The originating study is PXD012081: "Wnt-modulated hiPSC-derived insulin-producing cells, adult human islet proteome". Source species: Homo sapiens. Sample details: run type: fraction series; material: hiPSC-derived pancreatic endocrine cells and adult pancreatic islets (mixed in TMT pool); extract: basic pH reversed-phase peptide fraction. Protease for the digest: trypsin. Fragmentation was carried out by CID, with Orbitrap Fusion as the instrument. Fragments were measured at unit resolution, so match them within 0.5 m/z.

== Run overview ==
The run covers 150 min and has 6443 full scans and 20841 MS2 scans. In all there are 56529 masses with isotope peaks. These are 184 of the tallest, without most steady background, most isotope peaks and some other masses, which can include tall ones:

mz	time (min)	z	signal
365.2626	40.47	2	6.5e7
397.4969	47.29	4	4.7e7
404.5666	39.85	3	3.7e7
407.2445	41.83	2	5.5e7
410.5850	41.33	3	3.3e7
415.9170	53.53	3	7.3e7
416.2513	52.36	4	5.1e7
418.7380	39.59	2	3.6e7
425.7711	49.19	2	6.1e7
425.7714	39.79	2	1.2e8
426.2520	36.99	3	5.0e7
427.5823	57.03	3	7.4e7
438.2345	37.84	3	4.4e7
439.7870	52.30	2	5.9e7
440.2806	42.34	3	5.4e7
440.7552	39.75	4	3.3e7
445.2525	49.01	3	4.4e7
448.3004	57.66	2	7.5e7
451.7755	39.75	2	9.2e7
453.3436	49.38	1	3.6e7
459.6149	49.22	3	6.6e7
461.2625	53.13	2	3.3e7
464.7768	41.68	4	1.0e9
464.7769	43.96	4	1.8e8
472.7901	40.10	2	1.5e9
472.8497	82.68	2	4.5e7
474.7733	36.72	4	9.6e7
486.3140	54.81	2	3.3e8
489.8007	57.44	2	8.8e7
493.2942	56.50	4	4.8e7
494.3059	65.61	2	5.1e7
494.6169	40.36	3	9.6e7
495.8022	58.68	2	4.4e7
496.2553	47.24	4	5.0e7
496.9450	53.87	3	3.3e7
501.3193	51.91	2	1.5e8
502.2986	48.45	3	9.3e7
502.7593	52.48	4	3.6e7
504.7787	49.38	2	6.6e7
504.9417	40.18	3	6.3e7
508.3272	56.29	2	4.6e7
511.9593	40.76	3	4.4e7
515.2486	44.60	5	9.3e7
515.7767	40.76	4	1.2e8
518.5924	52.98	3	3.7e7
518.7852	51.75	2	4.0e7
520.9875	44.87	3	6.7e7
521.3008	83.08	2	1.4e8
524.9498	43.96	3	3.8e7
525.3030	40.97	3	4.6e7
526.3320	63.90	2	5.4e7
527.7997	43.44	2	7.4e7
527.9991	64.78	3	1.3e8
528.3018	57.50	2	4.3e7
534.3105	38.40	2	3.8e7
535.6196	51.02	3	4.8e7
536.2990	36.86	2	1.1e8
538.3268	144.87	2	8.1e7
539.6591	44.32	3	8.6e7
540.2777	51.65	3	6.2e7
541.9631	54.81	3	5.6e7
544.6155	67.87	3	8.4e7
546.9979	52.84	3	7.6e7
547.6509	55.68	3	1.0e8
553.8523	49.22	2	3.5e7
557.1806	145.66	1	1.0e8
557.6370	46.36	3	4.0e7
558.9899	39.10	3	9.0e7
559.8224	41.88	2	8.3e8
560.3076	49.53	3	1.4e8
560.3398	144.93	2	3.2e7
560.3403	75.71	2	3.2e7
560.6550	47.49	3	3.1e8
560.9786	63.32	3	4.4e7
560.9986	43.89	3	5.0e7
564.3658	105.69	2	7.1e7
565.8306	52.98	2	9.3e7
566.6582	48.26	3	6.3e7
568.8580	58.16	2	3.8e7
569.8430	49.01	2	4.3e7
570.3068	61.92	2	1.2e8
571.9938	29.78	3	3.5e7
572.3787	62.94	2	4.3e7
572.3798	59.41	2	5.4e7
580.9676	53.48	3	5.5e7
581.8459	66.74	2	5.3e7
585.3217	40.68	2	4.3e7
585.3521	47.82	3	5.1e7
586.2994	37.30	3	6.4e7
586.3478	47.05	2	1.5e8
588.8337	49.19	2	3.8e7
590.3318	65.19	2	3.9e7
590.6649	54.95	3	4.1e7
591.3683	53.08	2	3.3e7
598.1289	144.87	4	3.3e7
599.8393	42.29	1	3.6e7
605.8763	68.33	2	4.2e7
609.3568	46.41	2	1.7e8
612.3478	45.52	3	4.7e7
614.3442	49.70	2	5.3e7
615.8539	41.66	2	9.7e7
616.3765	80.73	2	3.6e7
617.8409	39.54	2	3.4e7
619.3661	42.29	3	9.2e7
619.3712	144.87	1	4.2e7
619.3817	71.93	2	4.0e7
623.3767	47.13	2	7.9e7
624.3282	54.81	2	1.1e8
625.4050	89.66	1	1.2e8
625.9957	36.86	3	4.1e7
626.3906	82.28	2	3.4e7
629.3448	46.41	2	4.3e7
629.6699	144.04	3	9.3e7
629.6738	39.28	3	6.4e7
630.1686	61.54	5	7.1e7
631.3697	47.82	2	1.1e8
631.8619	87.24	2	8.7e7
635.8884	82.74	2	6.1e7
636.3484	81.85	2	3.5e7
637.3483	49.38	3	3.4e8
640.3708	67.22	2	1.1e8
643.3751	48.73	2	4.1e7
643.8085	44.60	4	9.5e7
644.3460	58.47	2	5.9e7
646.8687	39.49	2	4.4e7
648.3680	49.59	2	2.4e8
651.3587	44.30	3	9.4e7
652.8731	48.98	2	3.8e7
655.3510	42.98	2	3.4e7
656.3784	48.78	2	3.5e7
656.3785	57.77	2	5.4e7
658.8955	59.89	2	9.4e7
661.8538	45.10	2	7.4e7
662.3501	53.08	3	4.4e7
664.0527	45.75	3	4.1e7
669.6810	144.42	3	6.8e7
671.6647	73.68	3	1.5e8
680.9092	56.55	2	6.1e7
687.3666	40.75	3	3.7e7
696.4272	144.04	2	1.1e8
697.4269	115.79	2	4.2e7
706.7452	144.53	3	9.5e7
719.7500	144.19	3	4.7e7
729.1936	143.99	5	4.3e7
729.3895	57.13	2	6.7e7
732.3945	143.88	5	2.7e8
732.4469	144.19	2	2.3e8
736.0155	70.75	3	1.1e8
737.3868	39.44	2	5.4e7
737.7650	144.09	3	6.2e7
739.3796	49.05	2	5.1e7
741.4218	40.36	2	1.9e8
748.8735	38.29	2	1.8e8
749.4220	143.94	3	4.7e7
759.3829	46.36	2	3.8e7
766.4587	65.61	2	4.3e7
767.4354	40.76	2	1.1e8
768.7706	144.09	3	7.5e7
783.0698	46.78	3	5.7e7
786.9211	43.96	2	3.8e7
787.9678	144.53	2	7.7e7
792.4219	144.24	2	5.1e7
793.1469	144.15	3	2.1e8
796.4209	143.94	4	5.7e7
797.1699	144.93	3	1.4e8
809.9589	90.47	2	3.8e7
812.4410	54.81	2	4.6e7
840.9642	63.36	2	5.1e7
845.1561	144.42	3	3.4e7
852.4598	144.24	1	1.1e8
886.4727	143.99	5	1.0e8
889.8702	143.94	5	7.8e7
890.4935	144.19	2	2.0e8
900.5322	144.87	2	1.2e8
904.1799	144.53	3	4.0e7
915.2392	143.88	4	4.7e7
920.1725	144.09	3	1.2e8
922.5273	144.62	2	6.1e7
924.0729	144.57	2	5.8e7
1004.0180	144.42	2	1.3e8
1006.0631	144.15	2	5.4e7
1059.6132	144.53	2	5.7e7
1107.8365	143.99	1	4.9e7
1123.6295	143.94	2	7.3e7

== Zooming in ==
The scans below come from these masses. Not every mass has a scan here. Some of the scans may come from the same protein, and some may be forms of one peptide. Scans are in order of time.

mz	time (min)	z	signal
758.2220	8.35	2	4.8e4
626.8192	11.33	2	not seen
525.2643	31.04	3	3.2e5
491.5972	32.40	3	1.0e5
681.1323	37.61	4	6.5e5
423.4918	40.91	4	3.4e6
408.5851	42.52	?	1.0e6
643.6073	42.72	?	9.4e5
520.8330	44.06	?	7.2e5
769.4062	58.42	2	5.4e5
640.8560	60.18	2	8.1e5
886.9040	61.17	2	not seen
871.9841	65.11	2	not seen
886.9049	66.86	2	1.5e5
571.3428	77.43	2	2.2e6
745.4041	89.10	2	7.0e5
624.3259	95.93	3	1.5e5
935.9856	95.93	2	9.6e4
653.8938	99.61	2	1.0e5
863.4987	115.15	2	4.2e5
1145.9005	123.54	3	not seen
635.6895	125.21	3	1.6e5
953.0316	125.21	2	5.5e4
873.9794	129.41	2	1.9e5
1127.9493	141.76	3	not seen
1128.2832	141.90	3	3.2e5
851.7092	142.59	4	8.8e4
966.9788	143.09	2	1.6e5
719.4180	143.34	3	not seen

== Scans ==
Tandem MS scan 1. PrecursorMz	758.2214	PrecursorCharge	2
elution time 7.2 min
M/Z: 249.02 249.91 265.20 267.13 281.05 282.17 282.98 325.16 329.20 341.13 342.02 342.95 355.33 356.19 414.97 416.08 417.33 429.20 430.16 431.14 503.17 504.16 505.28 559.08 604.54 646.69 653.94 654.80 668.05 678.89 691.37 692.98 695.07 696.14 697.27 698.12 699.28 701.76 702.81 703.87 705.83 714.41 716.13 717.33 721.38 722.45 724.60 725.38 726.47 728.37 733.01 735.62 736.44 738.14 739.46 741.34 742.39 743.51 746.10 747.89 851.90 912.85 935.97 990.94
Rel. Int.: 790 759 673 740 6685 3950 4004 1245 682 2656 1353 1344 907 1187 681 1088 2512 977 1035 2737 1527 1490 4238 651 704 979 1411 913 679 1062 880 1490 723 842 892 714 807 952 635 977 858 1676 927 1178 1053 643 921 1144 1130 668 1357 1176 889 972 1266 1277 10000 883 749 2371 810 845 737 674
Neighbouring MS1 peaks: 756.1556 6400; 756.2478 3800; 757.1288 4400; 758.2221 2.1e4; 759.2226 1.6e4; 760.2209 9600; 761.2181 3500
Candidates: no peptide assigned

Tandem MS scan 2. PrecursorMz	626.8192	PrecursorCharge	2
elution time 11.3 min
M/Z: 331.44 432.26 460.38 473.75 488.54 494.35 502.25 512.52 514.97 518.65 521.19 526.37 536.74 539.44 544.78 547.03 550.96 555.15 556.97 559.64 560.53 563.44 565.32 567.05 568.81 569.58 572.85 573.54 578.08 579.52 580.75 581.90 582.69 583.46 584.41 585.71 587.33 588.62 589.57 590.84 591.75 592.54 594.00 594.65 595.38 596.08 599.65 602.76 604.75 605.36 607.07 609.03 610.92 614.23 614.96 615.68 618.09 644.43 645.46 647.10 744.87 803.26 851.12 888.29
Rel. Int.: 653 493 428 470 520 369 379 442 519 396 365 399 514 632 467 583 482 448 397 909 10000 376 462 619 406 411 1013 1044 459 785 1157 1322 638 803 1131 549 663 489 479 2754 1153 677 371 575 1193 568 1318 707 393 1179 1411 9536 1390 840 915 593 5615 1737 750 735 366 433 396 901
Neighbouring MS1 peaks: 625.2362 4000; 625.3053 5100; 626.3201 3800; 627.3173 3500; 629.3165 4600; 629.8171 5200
Candidates: not identified

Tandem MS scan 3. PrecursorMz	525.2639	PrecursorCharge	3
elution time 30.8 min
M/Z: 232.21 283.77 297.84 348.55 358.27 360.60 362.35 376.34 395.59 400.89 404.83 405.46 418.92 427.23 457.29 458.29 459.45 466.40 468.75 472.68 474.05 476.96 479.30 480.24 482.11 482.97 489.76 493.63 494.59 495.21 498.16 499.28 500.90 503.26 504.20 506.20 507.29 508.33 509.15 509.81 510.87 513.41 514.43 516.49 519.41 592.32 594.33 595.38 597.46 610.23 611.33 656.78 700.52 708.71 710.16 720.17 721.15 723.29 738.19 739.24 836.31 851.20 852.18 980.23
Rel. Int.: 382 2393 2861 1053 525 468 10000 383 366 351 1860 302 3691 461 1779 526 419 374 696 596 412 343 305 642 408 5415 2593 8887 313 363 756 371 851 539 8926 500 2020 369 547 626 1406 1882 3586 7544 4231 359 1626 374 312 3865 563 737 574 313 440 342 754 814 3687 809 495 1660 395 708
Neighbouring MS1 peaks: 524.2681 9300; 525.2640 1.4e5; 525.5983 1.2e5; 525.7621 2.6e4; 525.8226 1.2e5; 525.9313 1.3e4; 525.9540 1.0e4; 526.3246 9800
Candidates: {"(+229.16)-QVHEIQSC(+57.02)MGR": "99%"}
Interpreted peaks:
y2 232.21
y5 610.23
y6 738.19
y7 851.20
y8 980.23
b1 358.27
b2 457.29
b3 594.33
b3^2 297.84
b4 723.29
b4^2 362.35
b5 836.31
b5^2 418.92
b6^2 482.97
b10^2 700.52
p-H2O^3 519.41
b2 iso1 458.29
b3 iso1 595.38
y5 iso1 611.33
y6 iso1 739.24
y7 iso1 852.18

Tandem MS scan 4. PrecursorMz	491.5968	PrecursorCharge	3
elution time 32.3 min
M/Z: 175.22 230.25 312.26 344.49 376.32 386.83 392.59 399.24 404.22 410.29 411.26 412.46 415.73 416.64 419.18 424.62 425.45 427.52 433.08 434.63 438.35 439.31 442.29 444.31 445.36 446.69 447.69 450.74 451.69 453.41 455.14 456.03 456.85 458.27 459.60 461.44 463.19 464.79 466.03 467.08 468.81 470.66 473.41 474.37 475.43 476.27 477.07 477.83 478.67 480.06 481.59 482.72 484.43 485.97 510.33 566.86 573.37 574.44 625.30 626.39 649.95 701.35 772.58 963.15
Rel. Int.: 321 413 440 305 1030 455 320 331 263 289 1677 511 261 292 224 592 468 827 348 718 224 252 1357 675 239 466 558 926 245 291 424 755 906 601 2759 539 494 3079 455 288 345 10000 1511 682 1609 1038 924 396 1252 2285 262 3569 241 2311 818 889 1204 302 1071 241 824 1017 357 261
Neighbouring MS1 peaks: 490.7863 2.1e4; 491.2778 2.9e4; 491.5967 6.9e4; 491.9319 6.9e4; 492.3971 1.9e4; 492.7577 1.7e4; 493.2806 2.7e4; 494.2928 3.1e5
Candidates: {"(+229.16)-TLEQM(+15.99)DVVHR": "99%"}
Interpreted peaks:
y1 175.22
y2 312.26
y3 411.26
y4 510.33
y5 625.30
y6^2 386.83
y7^2 450.74
b2 444.31
b3 573.37
b4 701.35
b6^2 482.72
b9^2 649.95
b6-H2O^2 473.41
p-H2O^3 485.97
b2 iso1 445.36
b3 iso1 574.44
y5 iso1 626.39

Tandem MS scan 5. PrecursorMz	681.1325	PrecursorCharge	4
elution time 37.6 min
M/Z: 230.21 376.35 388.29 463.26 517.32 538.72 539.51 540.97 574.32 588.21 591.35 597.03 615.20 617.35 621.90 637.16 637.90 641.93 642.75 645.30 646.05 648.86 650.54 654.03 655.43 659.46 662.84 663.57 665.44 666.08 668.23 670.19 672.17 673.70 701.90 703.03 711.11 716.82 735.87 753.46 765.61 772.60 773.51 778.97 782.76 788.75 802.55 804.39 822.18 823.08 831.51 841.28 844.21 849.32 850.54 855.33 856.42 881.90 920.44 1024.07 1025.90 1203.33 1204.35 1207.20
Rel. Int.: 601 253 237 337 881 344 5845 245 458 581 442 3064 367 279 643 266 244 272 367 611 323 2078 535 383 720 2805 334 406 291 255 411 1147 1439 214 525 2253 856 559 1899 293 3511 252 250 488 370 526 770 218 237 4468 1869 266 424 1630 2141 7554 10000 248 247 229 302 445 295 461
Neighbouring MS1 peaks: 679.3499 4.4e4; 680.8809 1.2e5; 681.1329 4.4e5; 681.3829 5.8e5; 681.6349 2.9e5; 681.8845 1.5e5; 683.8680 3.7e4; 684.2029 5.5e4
Candidates: {"(+229.16)-SAEGPSTTK(+229.16)PDDK(+229.16)EQSK(+229.16)": "99%"}
Interpreted peaks:
y1 376.35
y2 463.26
y3 591.35
y5^2 539.51
y6^2 597.03
y8^2 703.03
y14^3 735.87
y16^2 1203.33
b2 388.29
b3 517.32
b9^2 659.46
b11^2 765.61
b12^2 823.08
a7 831.51
b14^3 or y13-H2O^3 711.11

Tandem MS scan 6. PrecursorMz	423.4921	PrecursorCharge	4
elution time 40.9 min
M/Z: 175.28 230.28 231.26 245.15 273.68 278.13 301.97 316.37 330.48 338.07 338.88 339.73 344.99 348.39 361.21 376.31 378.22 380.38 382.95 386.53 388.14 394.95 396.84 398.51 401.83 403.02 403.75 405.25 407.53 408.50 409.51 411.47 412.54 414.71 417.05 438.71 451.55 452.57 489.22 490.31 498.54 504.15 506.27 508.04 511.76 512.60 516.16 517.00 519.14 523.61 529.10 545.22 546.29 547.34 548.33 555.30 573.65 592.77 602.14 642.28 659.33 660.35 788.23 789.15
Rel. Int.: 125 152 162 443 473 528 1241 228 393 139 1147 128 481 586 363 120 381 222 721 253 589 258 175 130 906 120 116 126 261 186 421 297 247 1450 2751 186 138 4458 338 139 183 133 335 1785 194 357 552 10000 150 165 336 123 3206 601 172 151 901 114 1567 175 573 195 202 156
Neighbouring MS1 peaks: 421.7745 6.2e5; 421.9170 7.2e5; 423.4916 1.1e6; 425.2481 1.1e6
Candidates: {"(+229.16)-MQGLEAHK(+229.16)YR": "99%"}
Interpreted peaks:
y3^2 348.39
y4^2 417.05
y5^2 452.57
y5^3 301.97
y6^2 517.00
y7^2 573.65
y8^2 602.14
y8^3 401.83
b1 361.21
b2 489.22
b3 546.29
b4 659.33
b5^2 394.95
y6-H2O^2 508.04
b2 iso1 490.31
b3 iso1 547.34
b4 iso1 660.35

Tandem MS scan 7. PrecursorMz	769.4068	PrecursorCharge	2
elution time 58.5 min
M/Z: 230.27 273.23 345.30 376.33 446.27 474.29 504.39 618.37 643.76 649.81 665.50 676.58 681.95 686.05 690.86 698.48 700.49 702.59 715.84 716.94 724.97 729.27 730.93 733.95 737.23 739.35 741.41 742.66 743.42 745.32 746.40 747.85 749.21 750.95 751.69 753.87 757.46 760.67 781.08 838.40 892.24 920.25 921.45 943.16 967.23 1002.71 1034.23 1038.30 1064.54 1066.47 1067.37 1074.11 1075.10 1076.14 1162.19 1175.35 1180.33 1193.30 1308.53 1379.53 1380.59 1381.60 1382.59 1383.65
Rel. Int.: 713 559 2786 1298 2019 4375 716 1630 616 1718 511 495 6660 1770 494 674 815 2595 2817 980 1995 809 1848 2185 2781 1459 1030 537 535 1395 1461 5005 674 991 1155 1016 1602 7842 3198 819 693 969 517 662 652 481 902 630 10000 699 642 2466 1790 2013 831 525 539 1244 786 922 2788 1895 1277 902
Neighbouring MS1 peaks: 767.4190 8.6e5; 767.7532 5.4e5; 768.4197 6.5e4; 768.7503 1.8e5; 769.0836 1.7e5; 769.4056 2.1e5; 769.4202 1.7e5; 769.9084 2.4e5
Candidates: {"(+229.16)-DEPWYNQK(+229.16)": "99%"}
Interpreted peaks:
y1 376.33
y2 504.39
y3 618.37
y4 781.08
y6 1064.54
b1 345.30
b2 474.29
b4 757.46
b5 920.25
b4-H2O 739.35
a2 446.27
p-H2O^2 760.67

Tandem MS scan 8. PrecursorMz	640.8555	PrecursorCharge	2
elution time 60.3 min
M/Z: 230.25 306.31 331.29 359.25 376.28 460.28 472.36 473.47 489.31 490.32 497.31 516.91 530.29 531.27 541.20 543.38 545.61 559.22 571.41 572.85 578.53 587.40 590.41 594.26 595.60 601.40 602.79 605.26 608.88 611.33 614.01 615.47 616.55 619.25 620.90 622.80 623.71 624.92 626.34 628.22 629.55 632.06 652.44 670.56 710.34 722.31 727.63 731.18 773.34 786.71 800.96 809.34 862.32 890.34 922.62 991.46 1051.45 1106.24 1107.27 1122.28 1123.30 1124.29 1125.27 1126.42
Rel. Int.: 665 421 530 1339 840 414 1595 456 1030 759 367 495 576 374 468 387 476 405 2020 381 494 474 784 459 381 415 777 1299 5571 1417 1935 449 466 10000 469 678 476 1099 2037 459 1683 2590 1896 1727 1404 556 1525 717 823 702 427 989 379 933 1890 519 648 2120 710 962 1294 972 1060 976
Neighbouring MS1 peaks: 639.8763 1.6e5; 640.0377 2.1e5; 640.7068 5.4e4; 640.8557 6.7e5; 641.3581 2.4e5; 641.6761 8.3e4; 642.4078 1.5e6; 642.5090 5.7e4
Candidates: {"(+229.16)-ELVVGYTDR": "99%"}
Interpreted peaks:
y5 611.33
y5^2 306.31
y6 710.34
y7 809.34
y8 922.62
b1 359.25
b2 472.36
b3 571.41
b4 670.56
b5 727.63
b6 890.34
b7 991.46
y5-NH3 594.26
b4-H2O 652.44
a1 331.29
a3 543.38
p-H2O^2 632.06
b2 iso1 473.47

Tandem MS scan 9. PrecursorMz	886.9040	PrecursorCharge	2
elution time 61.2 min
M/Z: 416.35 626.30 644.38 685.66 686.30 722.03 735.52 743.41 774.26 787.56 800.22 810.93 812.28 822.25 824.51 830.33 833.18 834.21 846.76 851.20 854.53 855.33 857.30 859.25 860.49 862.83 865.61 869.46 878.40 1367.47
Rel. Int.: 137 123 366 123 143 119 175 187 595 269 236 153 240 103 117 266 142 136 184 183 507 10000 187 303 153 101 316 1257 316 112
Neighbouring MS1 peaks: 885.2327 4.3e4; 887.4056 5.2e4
Candidates: {"(+229.16)-LQEM(+15.99)MATMC(+57.02)QER": "30%", "(+229.16)-LQEMM(+15.99)ATMC(+57.02)QER": "25%"}
Positional isomers that this scan does not fully resolve.
Interpreted peaks, assuming the first: -

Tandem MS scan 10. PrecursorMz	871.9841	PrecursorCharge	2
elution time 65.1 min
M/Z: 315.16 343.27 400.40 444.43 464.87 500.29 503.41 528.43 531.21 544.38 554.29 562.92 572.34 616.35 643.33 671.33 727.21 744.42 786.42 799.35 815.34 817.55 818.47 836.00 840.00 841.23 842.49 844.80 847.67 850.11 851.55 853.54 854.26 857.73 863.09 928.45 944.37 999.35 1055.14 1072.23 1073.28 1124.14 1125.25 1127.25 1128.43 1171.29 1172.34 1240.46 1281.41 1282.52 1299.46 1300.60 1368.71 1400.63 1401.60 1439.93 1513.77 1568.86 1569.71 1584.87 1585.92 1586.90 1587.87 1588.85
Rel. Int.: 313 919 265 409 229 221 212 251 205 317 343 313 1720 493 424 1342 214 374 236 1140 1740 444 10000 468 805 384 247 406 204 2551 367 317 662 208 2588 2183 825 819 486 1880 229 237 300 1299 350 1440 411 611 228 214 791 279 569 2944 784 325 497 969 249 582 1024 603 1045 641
Candidates: {"(+229.16)-LTQVQEAQLQAER": "99%"}
Interpreted peaks:
y5 616.35
y6 744.42
y7 815.34
y8 944.37
y9 1072.23
y10 1171.29
y11 1299.46
y12 1400.63
b1 343.27
b3 572.34
b4 671.33
b5 799.35
b6 928.45
b7 999.35
b8 1127.25
b9 1240.46
b10 1368.71
b12 1568.86
y6-NH3 727.21
y11-H2O 1281.41
b3-H2O 554.29
a1 315.16
a3 544.38
a4 643.33
p-H2O^2 863.09
y9 iso1 1073.28
b8 iso1 1128.43
y10 iso1 1172.34
y11 iso1 1300.60
y12 iso1 1401.60
b12 iso1 1569.71

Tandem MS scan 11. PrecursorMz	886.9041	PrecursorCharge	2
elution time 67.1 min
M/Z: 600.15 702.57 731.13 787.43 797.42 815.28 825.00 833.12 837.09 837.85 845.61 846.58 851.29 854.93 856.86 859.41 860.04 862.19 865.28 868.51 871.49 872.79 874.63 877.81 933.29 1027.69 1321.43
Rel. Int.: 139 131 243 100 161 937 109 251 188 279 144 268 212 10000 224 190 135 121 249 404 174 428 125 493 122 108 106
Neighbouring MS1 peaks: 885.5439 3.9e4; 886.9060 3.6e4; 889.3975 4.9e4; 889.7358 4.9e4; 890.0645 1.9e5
Candidates: {"(+229.16)-LQEMMATM(+15.99)C(+57.02)QER": "85%"}
Interpreted peaks:
b4 731.13
p-H2O^2 877.81

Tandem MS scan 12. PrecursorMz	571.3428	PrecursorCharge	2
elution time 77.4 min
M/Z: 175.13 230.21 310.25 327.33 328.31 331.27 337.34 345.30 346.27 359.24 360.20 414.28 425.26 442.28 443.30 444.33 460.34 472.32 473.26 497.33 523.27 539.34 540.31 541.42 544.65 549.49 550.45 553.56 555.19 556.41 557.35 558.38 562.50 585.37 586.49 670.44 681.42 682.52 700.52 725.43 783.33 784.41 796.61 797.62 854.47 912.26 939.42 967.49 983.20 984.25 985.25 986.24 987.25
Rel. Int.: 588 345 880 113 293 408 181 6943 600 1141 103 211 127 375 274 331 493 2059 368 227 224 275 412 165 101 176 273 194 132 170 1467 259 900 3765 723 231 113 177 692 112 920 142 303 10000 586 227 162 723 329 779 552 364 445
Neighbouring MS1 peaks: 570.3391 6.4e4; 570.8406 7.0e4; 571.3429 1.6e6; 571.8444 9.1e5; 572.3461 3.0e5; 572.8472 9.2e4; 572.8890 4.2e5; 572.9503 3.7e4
Candidates: {"(+229.16)-ELLPN(+0.98)GLR": "98%"}
Interpreted peaks:
y1 175.13
y3 345.30
y4 460.34
y5 557.35
y6 670.44
y7 783.33
b1 359.24
b2 472.32
b3 585.37
b5 797.62
b6 854.47
b7 967.49
y3-NH3 328.31
y4-H2O 442.28
y5-H2O 539.34
y5-NH3 540.31
a1 331.27
a2 444.33
p-H2O^2 562.50
b1 iso1 360.20
b2 iso1 473.26
y5-NH3 iso1 541.42
y5 iso1 558.38
b3 iso1 586.49
y7 iso1 784.41

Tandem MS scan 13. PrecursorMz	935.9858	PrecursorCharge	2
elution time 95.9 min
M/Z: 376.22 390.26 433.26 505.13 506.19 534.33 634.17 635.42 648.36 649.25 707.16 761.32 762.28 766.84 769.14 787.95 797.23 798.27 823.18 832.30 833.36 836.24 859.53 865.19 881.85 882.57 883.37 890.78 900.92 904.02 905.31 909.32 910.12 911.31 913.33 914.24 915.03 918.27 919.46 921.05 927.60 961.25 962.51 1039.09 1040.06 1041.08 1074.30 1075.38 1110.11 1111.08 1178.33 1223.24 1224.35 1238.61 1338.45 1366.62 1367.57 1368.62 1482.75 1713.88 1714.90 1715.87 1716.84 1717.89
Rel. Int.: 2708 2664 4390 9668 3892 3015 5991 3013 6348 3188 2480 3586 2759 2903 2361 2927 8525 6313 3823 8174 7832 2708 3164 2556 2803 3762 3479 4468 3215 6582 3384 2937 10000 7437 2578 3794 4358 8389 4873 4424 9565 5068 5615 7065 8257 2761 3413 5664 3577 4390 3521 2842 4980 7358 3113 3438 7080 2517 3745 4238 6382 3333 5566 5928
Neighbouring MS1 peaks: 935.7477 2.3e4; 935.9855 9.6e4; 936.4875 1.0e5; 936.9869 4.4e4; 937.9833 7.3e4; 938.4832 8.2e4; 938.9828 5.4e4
Candidates: {"(+229.16)-C(+57.02)DEYIEALNTGK(+229.16)": "99%"}
Interpreted peaks:
y1 376.22
y2 433.26
y3 534.33
y4 648.36
y5 761.32
y6 832.30
y7 961.25
y8 1074.30
y10 1366.62
b1 390.26
b2 505.13
b3 634.17
b4 797.23
b5 910.12
b8 1223.24
a4 769.14
b2 iso1 506.19
y4 iso1 649.25
b5 iso1 911.31

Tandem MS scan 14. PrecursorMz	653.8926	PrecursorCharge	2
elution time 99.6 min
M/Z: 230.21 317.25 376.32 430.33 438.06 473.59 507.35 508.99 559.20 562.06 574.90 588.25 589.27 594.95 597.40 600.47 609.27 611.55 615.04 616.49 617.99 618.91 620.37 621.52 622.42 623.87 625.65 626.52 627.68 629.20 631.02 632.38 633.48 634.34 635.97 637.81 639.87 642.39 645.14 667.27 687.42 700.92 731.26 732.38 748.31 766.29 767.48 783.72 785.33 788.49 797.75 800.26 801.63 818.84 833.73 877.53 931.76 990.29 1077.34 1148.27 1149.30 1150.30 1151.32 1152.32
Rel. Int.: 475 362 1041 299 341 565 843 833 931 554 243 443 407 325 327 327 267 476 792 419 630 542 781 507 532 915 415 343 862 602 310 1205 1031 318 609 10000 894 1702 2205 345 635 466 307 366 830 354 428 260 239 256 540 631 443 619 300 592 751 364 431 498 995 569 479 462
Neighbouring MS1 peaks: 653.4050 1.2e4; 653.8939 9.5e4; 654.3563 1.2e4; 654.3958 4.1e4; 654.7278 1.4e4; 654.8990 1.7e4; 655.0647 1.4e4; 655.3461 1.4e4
Candidates: {"(+229.16)-SLEQLMK(+229.16)": "50%", "(+229.16)-SLEQIMK(+229.16)": "50%"}
I/L variants: identical fragment masses.
Interpreted peaks, assuming the first:
y1 376.32
y2 507.35
y3 620.37
y4 748.31
y5 877.53
b1 317.25
b2 430.33
b3 559.20
b4 687.42
p-H2O^2 645.14

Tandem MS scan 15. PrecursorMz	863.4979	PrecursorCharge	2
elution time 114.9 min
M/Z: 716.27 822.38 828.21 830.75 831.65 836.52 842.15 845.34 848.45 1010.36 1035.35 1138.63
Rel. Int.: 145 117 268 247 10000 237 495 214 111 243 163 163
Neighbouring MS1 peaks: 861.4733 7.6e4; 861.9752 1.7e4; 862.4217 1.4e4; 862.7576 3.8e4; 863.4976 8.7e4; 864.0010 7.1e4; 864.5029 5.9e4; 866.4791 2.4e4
Candidates: {"(+229.16)-GPGM(+15.99)GAPLVSVAVVAR": "60%"}
Interpreted peaks:
y10 1010.36
b6 716.27

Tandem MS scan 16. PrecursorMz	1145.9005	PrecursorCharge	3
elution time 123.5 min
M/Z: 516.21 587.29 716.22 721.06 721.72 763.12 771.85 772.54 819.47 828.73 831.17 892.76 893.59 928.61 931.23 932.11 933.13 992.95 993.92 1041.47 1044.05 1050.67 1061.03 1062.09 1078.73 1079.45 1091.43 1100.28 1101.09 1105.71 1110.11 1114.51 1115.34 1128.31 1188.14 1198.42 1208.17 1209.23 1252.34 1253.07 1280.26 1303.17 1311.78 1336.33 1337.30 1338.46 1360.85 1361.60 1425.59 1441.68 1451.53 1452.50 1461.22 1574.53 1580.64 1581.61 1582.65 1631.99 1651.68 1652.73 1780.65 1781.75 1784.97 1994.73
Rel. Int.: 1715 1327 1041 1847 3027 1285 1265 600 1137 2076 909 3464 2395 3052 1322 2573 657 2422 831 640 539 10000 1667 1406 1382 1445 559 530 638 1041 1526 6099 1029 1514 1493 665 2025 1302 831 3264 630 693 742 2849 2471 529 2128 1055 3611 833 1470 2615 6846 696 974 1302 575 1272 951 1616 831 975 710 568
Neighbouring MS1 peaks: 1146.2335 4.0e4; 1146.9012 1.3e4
Candidates: {"(+229.16)-IK(+229.16)GSSPGIQDTLEAEDGAFETDEAPEDR": "99%"}
Interpreted peaks:
y4 516.21
y5 587.29
y6 716.22
y7 831.17
y8 932.11
y9 1061.03
y10 1208.17
y12 1336.33
y14 1580.64
y15 1651.68
y16 1780.65
y18 1994.73
y23^2 1253.07
b5 931.23
b8 1198.42
b10 1441.68
b10^2 721.72
b11^2 771.85
b12^2 828.73
b13 1784.97
b13^2 892.76
b14^2 928.61
b15^2 992.95
b16^2 1050.67
b17^2 1079.45
b18^2 1114.51
b19^2 1188.14
b20^2 1252.34
b21^2 1303.17
b22^2 1360.85
b23^2 1425.59
b24^2 1461.22
y9-NH3 1044.05
b16-H2O^2 1041.47
b18-H2O^2 or b18-NH3^2 1105.71
y13 or b24-H2O^2 1451.53
y8 iso1 933.13
y9 iso1 1062.09
y10 iso1 1209.23
y12 iso1 1337.30
y16 iso1 1781.75

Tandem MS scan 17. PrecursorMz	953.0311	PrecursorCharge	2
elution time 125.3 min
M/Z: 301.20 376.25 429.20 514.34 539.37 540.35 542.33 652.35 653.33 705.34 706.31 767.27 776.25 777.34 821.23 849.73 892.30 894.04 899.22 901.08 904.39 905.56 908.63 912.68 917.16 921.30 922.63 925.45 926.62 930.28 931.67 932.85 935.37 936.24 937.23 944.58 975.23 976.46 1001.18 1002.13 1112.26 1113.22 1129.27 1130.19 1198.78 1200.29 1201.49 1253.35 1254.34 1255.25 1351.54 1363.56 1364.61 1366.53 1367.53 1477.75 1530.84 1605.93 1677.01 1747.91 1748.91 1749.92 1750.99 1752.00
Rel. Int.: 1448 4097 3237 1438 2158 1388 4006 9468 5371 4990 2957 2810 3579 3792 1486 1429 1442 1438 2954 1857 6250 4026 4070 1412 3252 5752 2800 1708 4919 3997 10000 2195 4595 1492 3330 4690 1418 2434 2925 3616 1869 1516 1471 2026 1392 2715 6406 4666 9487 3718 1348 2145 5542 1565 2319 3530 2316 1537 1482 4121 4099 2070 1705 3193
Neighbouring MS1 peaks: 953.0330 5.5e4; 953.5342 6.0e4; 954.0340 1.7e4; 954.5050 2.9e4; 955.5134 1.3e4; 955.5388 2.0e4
Candidates: {"(+229.16)-AQLYAQAYDLYK(+229.16)": "99%"}
Interpreted peaks:
y1 376.25
y2 539.37
y3 652.35
y4 767.27
y5 930.28
y9 1363.56
b1 301.20
b2 429.20
b3 542.33
b4 705.34
b5 776.25
b6 904.39
b7 975.23
b9 1253.35
b10 1366.53
a3 514.34
b4 iso1 706.31
b6 iso1 905.56

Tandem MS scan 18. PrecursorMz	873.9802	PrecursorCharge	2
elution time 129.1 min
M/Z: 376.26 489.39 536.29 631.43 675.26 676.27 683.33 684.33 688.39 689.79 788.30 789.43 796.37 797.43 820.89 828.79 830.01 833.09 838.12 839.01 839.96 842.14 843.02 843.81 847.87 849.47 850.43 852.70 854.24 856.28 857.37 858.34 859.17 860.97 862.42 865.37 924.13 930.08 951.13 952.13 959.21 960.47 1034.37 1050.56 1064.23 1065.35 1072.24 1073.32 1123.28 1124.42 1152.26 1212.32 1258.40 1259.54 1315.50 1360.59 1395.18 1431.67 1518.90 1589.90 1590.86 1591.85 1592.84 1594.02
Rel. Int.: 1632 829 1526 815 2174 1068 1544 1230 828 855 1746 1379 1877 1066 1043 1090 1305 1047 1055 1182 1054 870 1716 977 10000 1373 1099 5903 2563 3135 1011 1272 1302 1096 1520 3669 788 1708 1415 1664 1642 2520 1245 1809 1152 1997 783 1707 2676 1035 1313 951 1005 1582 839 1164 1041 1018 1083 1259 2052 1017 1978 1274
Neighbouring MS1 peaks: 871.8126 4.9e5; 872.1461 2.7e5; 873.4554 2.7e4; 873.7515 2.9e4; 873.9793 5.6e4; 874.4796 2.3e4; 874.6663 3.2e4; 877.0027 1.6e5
Candidates: {"(+229.16)-SATGEIYLFC(+57.02)K(+229.16)": "99%"}
Interpreted peaks:
y1 376.26
y2 536.29
y3 683.33
y4 796.37
y5 959.21
y6 1072.24
y8 1258.40
b3 489.39
b5 675.26
b6 788.30
p-H2O^2 865.37
b5 iso1 676.27
y4 iso1 797.43

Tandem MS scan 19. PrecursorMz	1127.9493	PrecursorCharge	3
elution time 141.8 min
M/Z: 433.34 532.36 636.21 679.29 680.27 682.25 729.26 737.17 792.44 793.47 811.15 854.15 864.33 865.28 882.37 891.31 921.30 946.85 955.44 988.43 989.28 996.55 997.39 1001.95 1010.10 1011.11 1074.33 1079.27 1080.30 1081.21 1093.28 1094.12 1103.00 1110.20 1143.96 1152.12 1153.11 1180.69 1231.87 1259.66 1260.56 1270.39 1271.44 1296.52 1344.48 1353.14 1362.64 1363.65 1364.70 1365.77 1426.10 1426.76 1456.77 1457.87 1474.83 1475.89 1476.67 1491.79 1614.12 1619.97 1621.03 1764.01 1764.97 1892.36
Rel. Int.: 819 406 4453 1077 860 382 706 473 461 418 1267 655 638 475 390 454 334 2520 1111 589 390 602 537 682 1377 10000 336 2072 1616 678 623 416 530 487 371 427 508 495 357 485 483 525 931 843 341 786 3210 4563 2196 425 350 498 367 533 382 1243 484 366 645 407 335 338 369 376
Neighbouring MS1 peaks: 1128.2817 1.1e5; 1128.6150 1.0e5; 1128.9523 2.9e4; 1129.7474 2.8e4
Candidates: {"(+229.16)-K(+229.16)YGGPPPDSVYSGQQPSVGTEIFVGK(+229.16)": "99%"}
Interpreted peaks:
y2 433.34
y3 532.36
y4 679.29
y5 792.44
y6 921.30
y8 1079.27
y11 1362.64
y22^2 1259.66
b4 864.33
b8^2 636.21
b10 1456.77
b13 1764.01
b14^2 946.85
b15^2 1010.10
b18^2 1152.12
b19^2 1180.69
y8 iso1 1080.30
b13 iso1 1764.97

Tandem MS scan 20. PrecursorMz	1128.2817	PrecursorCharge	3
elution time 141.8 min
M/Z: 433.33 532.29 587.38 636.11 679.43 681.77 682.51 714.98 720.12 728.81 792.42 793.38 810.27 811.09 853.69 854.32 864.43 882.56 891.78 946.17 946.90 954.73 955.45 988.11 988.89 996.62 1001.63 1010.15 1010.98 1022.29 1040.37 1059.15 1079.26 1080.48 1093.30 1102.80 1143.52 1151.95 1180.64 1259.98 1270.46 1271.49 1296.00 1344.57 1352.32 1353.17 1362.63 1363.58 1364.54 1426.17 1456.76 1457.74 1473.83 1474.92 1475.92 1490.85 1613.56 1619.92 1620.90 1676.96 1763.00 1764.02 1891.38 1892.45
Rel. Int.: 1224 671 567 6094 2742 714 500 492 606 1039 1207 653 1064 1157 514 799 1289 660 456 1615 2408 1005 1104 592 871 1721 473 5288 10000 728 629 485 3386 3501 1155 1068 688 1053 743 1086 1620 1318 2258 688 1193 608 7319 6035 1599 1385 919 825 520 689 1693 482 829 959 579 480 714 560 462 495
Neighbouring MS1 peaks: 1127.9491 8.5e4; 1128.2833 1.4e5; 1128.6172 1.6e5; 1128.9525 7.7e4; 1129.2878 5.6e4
Candidates: {"(+229.16)-K(+229.16)YGGPPPDSVYSGQQPSVGTEIFVGK(+229.16) as its M+1 isotope": "90%"}
Interpreted peaks:
y2 433.33
y3 532.29
y4 679.43
y5 792.42
y8 1079.26
y11 1362.63
y11^2 681.77
y12 1490.85
y15 1763.00
y22^2 1259.98
b1 587.38
b4 864.43
b8 1270.46
b8^2 636.11
b10 1456.76
b10^2 728.81
b11 1619.92
b14^2 946.90
b15^2 1010.98
b16^2 1059.15
b17^2 1102.80
b18^2 1151.95
b19^2 1180.64
b21^2 1296.00
b22^2 1352.32
b23^2 1426.17
y11-H2O 1344.57
y12-NH3 1473.83
b15-H2O^2 1001.63
y13^2 or b11^2 810.27
y16-H2O^2 or y16-NH3^2 954.73
y5 iso1 793.38
b8 iso1 1271.49
y11 iso1 1363.58
b10 iso1 1457.74
b11 iso1 1620.90

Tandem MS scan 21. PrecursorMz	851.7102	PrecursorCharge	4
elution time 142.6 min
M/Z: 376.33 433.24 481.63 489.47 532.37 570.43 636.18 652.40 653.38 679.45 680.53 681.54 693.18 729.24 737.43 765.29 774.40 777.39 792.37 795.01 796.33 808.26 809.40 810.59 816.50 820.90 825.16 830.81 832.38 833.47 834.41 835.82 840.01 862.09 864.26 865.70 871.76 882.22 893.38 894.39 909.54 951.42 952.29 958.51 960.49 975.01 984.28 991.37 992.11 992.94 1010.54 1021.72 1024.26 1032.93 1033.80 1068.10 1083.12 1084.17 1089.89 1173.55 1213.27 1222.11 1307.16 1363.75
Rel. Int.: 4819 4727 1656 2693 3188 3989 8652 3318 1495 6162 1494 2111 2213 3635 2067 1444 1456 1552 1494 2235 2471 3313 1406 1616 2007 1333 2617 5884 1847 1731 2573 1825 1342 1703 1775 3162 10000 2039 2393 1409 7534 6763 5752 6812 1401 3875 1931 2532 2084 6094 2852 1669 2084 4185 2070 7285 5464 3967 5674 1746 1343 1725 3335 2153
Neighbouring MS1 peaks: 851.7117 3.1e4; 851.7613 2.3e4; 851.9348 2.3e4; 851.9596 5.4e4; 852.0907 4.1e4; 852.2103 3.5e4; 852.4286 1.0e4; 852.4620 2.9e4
Relative to scan 19, the neutral mass is about 21.99 Da heavier. Shared peaks include that scan's b8^2, b15^2, y2, y3, y4 and y5.
Candidates: {"(+229.16)-K(+229.16)YGGPPPDSVYSGQQPSVGTEIFVGK(+229.16) with a sodium ion in place of a proton (+21.982 Da); the site is not settled": "90%"}
Interpreted peaks:
y1 376.33
y2 433.24
y3 532.37
y4 679.45
y5 792.37
y11^2 693.18
y13^2 820.90
y15^2 893.38
y17^2 1024.26
y20^2 1173.55
b5^2 481.63
b8^2 636.18
b10^2 729.24
b11^2 810.59
b15^2 1010.54
y21-H2O^2 1213.27
y21^2 or b20-H2O^2 1222.11
y4 iso1 680.53

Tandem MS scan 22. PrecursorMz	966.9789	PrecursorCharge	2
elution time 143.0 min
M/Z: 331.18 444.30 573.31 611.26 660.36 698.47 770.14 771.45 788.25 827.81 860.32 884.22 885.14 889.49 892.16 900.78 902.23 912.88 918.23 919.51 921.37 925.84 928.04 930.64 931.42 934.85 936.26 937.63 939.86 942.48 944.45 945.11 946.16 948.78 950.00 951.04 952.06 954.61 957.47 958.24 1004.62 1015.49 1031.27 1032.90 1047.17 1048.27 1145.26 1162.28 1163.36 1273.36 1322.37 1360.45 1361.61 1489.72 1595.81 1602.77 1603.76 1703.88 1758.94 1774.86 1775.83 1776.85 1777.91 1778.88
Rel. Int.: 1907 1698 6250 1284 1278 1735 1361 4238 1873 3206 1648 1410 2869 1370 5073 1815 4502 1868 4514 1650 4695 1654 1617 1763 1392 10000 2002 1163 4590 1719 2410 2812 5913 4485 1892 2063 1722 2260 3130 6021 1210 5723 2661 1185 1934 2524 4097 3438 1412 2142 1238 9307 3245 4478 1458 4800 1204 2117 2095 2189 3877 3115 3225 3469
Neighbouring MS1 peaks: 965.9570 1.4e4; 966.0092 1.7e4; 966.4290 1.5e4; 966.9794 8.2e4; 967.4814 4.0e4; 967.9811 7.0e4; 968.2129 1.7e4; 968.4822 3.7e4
Candidates: {"(+229.16)-TLESQNLFC(+57.02)C(+57.02)LYR": "99%"}
Interpreted peaks:
y4 611.26
y6 918.23
y7 1031.27
y8 1145.26
y9 1273.36
y10 1360.45
y11 1489.72
y12 1602.77
b1 331.18
b2 444.30
b3 573.31
b4 660.36
b5 788.25
b6 902.23
b7 1015.49
b8 1162.28
b9 1322.37
b11 1595.81
b12 1758.94
b5-H2O 770.14
b6-H2O 884.22
y5 or b5-NH3 771.45
p-H2O^2 958.24
b8 iso1 1163.36
y10 iso1 1361.61
y12 iso1 1603.76

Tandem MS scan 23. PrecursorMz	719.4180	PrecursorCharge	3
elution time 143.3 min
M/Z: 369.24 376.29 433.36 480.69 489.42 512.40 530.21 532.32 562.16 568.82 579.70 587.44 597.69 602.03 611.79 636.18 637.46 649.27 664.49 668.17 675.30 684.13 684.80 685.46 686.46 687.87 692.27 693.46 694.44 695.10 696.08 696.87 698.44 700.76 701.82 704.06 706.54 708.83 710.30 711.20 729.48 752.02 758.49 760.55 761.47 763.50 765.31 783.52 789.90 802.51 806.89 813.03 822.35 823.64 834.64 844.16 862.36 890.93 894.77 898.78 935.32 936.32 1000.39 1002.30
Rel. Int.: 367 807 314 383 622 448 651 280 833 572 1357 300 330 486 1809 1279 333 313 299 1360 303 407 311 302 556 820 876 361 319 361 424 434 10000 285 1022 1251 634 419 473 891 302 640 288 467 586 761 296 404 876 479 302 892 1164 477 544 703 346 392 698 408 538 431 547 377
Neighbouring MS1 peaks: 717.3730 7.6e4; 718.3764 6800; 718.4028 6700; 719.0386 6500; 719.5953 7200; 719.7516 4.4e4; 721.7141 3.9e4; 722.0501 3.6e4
Candidates: {"(+229.16)-K(+229.16)M(+15.99)C(+57.02)EVVLGEFLK(+229.16)": "99%"}
Interpreted peaks:
y1 376.29
y2 489.42
y5 822.35
b1 587.44
b5^2 562.16
b6^2 611.79
b7^2 668.17
b8-NH3^2 or b8-H2O^2 687.87

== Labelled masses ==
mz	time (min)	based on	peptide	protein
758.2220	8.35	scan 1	no label	-
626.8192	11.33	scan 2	no label	-
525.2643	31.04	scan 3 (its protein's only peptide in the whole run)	(+229.16)-QVHEIQSC(+57.02)MGR	GOSR2 (rests on one peptide)
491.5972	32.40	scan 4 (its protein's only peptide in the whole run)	(+229.16)-TLEQM(+15.99)DVVHR	DPEP1 (rests on one peptide)
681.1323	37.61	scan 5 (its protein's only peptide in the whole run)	(+229.16)-SAEGPSTTK(+229.16)PDDK(+229.16)EQSK(+229.16)	MAP6 (rests on one peptide)
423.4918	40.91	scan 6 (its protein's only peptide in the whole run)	(+229.16)-MQGLEAHK(+229.16)YR	SLC25A1 (rests on one peptide)
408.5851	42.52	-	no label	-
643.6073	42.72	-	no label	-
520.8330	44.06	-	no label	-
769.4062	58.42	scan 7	(+229.16)-DEPWYNQK(+229.16)	ATP11A (or a close relative)
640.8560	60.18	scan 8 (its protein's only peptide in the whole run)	(+229.16)-ELVVGYTDR	ITFG2 (rests on one peptide)
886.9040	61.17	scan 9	(+229.16)-LQEM(+15.99)MATMC(+57.02)QER (only a guess)	OSGEP, if the peptide is right
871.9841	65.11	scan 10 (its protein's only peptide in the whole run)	(+229.16)-LTQVQEAQLQAER	CDC42BPG (rests on one peptide)
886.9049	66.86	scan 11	(+229.16)-LQEMMATM(+15.99)C(+57.02)QER	OSGEP
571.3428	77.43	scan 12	(+229.16)-ELLPN(+0.98)GLR	IPO9
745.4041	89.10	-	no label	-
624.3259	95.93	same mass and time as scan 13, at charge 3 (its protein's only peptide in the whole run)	(+229.16)-C(+57.02)DEYIEALNTGK(+229.16)	POLR3A (rests on one peptide)
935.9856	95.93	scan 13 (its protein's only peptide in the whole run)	(+229.16)-C(+57.02)DEYIEALNTGK(+229.16)	POLR3A (rests on one peptide)
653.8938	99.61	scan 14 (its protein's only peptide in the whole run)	(+229.16)-SLEQLMK(+229.16) (I or L uncertain)	MARK1 (or a close relative) (rests on one peptide)
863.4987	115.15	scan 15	(+229.16)-GPGM(+15.99)GAPLVSVAVVAR (uncertain)	OSGEP, if the peptide is right
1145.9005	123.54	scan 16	(+229.16)-IK(+229.16)GSSPGIQDTLEAEDGAFETDEAPEDR	WDR3
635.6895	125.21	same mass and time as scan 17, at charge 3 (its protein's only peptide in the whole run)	(+229.16)-AQLYAQAYDLYK(+229.16)	TMEM260 (rests on one peptide)
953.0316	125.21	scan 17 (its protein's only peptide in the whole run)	(+229.16)-AQLYAQAYDLYK(+229.16)	TMEM260 (rests on one peptide)
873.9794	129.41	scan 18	(+229.16)-SATGEIYLFC(+57.02)K(+229.16)	ATP11A
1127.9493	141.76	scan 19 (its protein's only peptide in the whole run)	(+229.16)-K(+229.16)YGGPPPDSVYSGQQPSVGTEIFVGK(+229.16)	SYNCRIP (rests on one peptide)
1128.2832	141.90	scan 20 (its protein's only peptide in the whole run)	(+229.16)-K(+229.16)YGGPPPDSVYSGQQPSVGTEIFVGK(+229.16) as its M+1 isotope	SYNCRIP (rests on one peptide)
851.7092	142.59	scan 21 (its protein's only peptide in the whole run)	(+229.16)-K(+229.16)YGGPPPDSVYSGQQPSVGTEIFVGK(+229.16), carrying a sodium ion in place of a proton (+21.982 Da) at an undetermined site	SYNCRIP (rests on one peptide)
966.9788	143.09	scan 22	(+229.16)-TLESQNLFC(+57.02)C(+57.02)LYR	VAC14
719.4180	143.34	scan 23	(+229.16)-K(+229.16)M(+15.99)C(+57.02)EVVLGEFLK(+229.16)	VAC14

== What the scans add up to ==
- Scans 7 and 18: 2 peptides of Phospholipid-transporting ATPase IH (ATP11A, P98196). These scans cover residues 325-332 and 566-576 of its 1134 residues. 1 of the peptides could also come from a close relative.
- Scans 22 and 23: 2 peptides of Protein VAC14 homolog (VAC14, Q08AM6). These scans cover residues 234-245 and 611-623 of its 782 residues.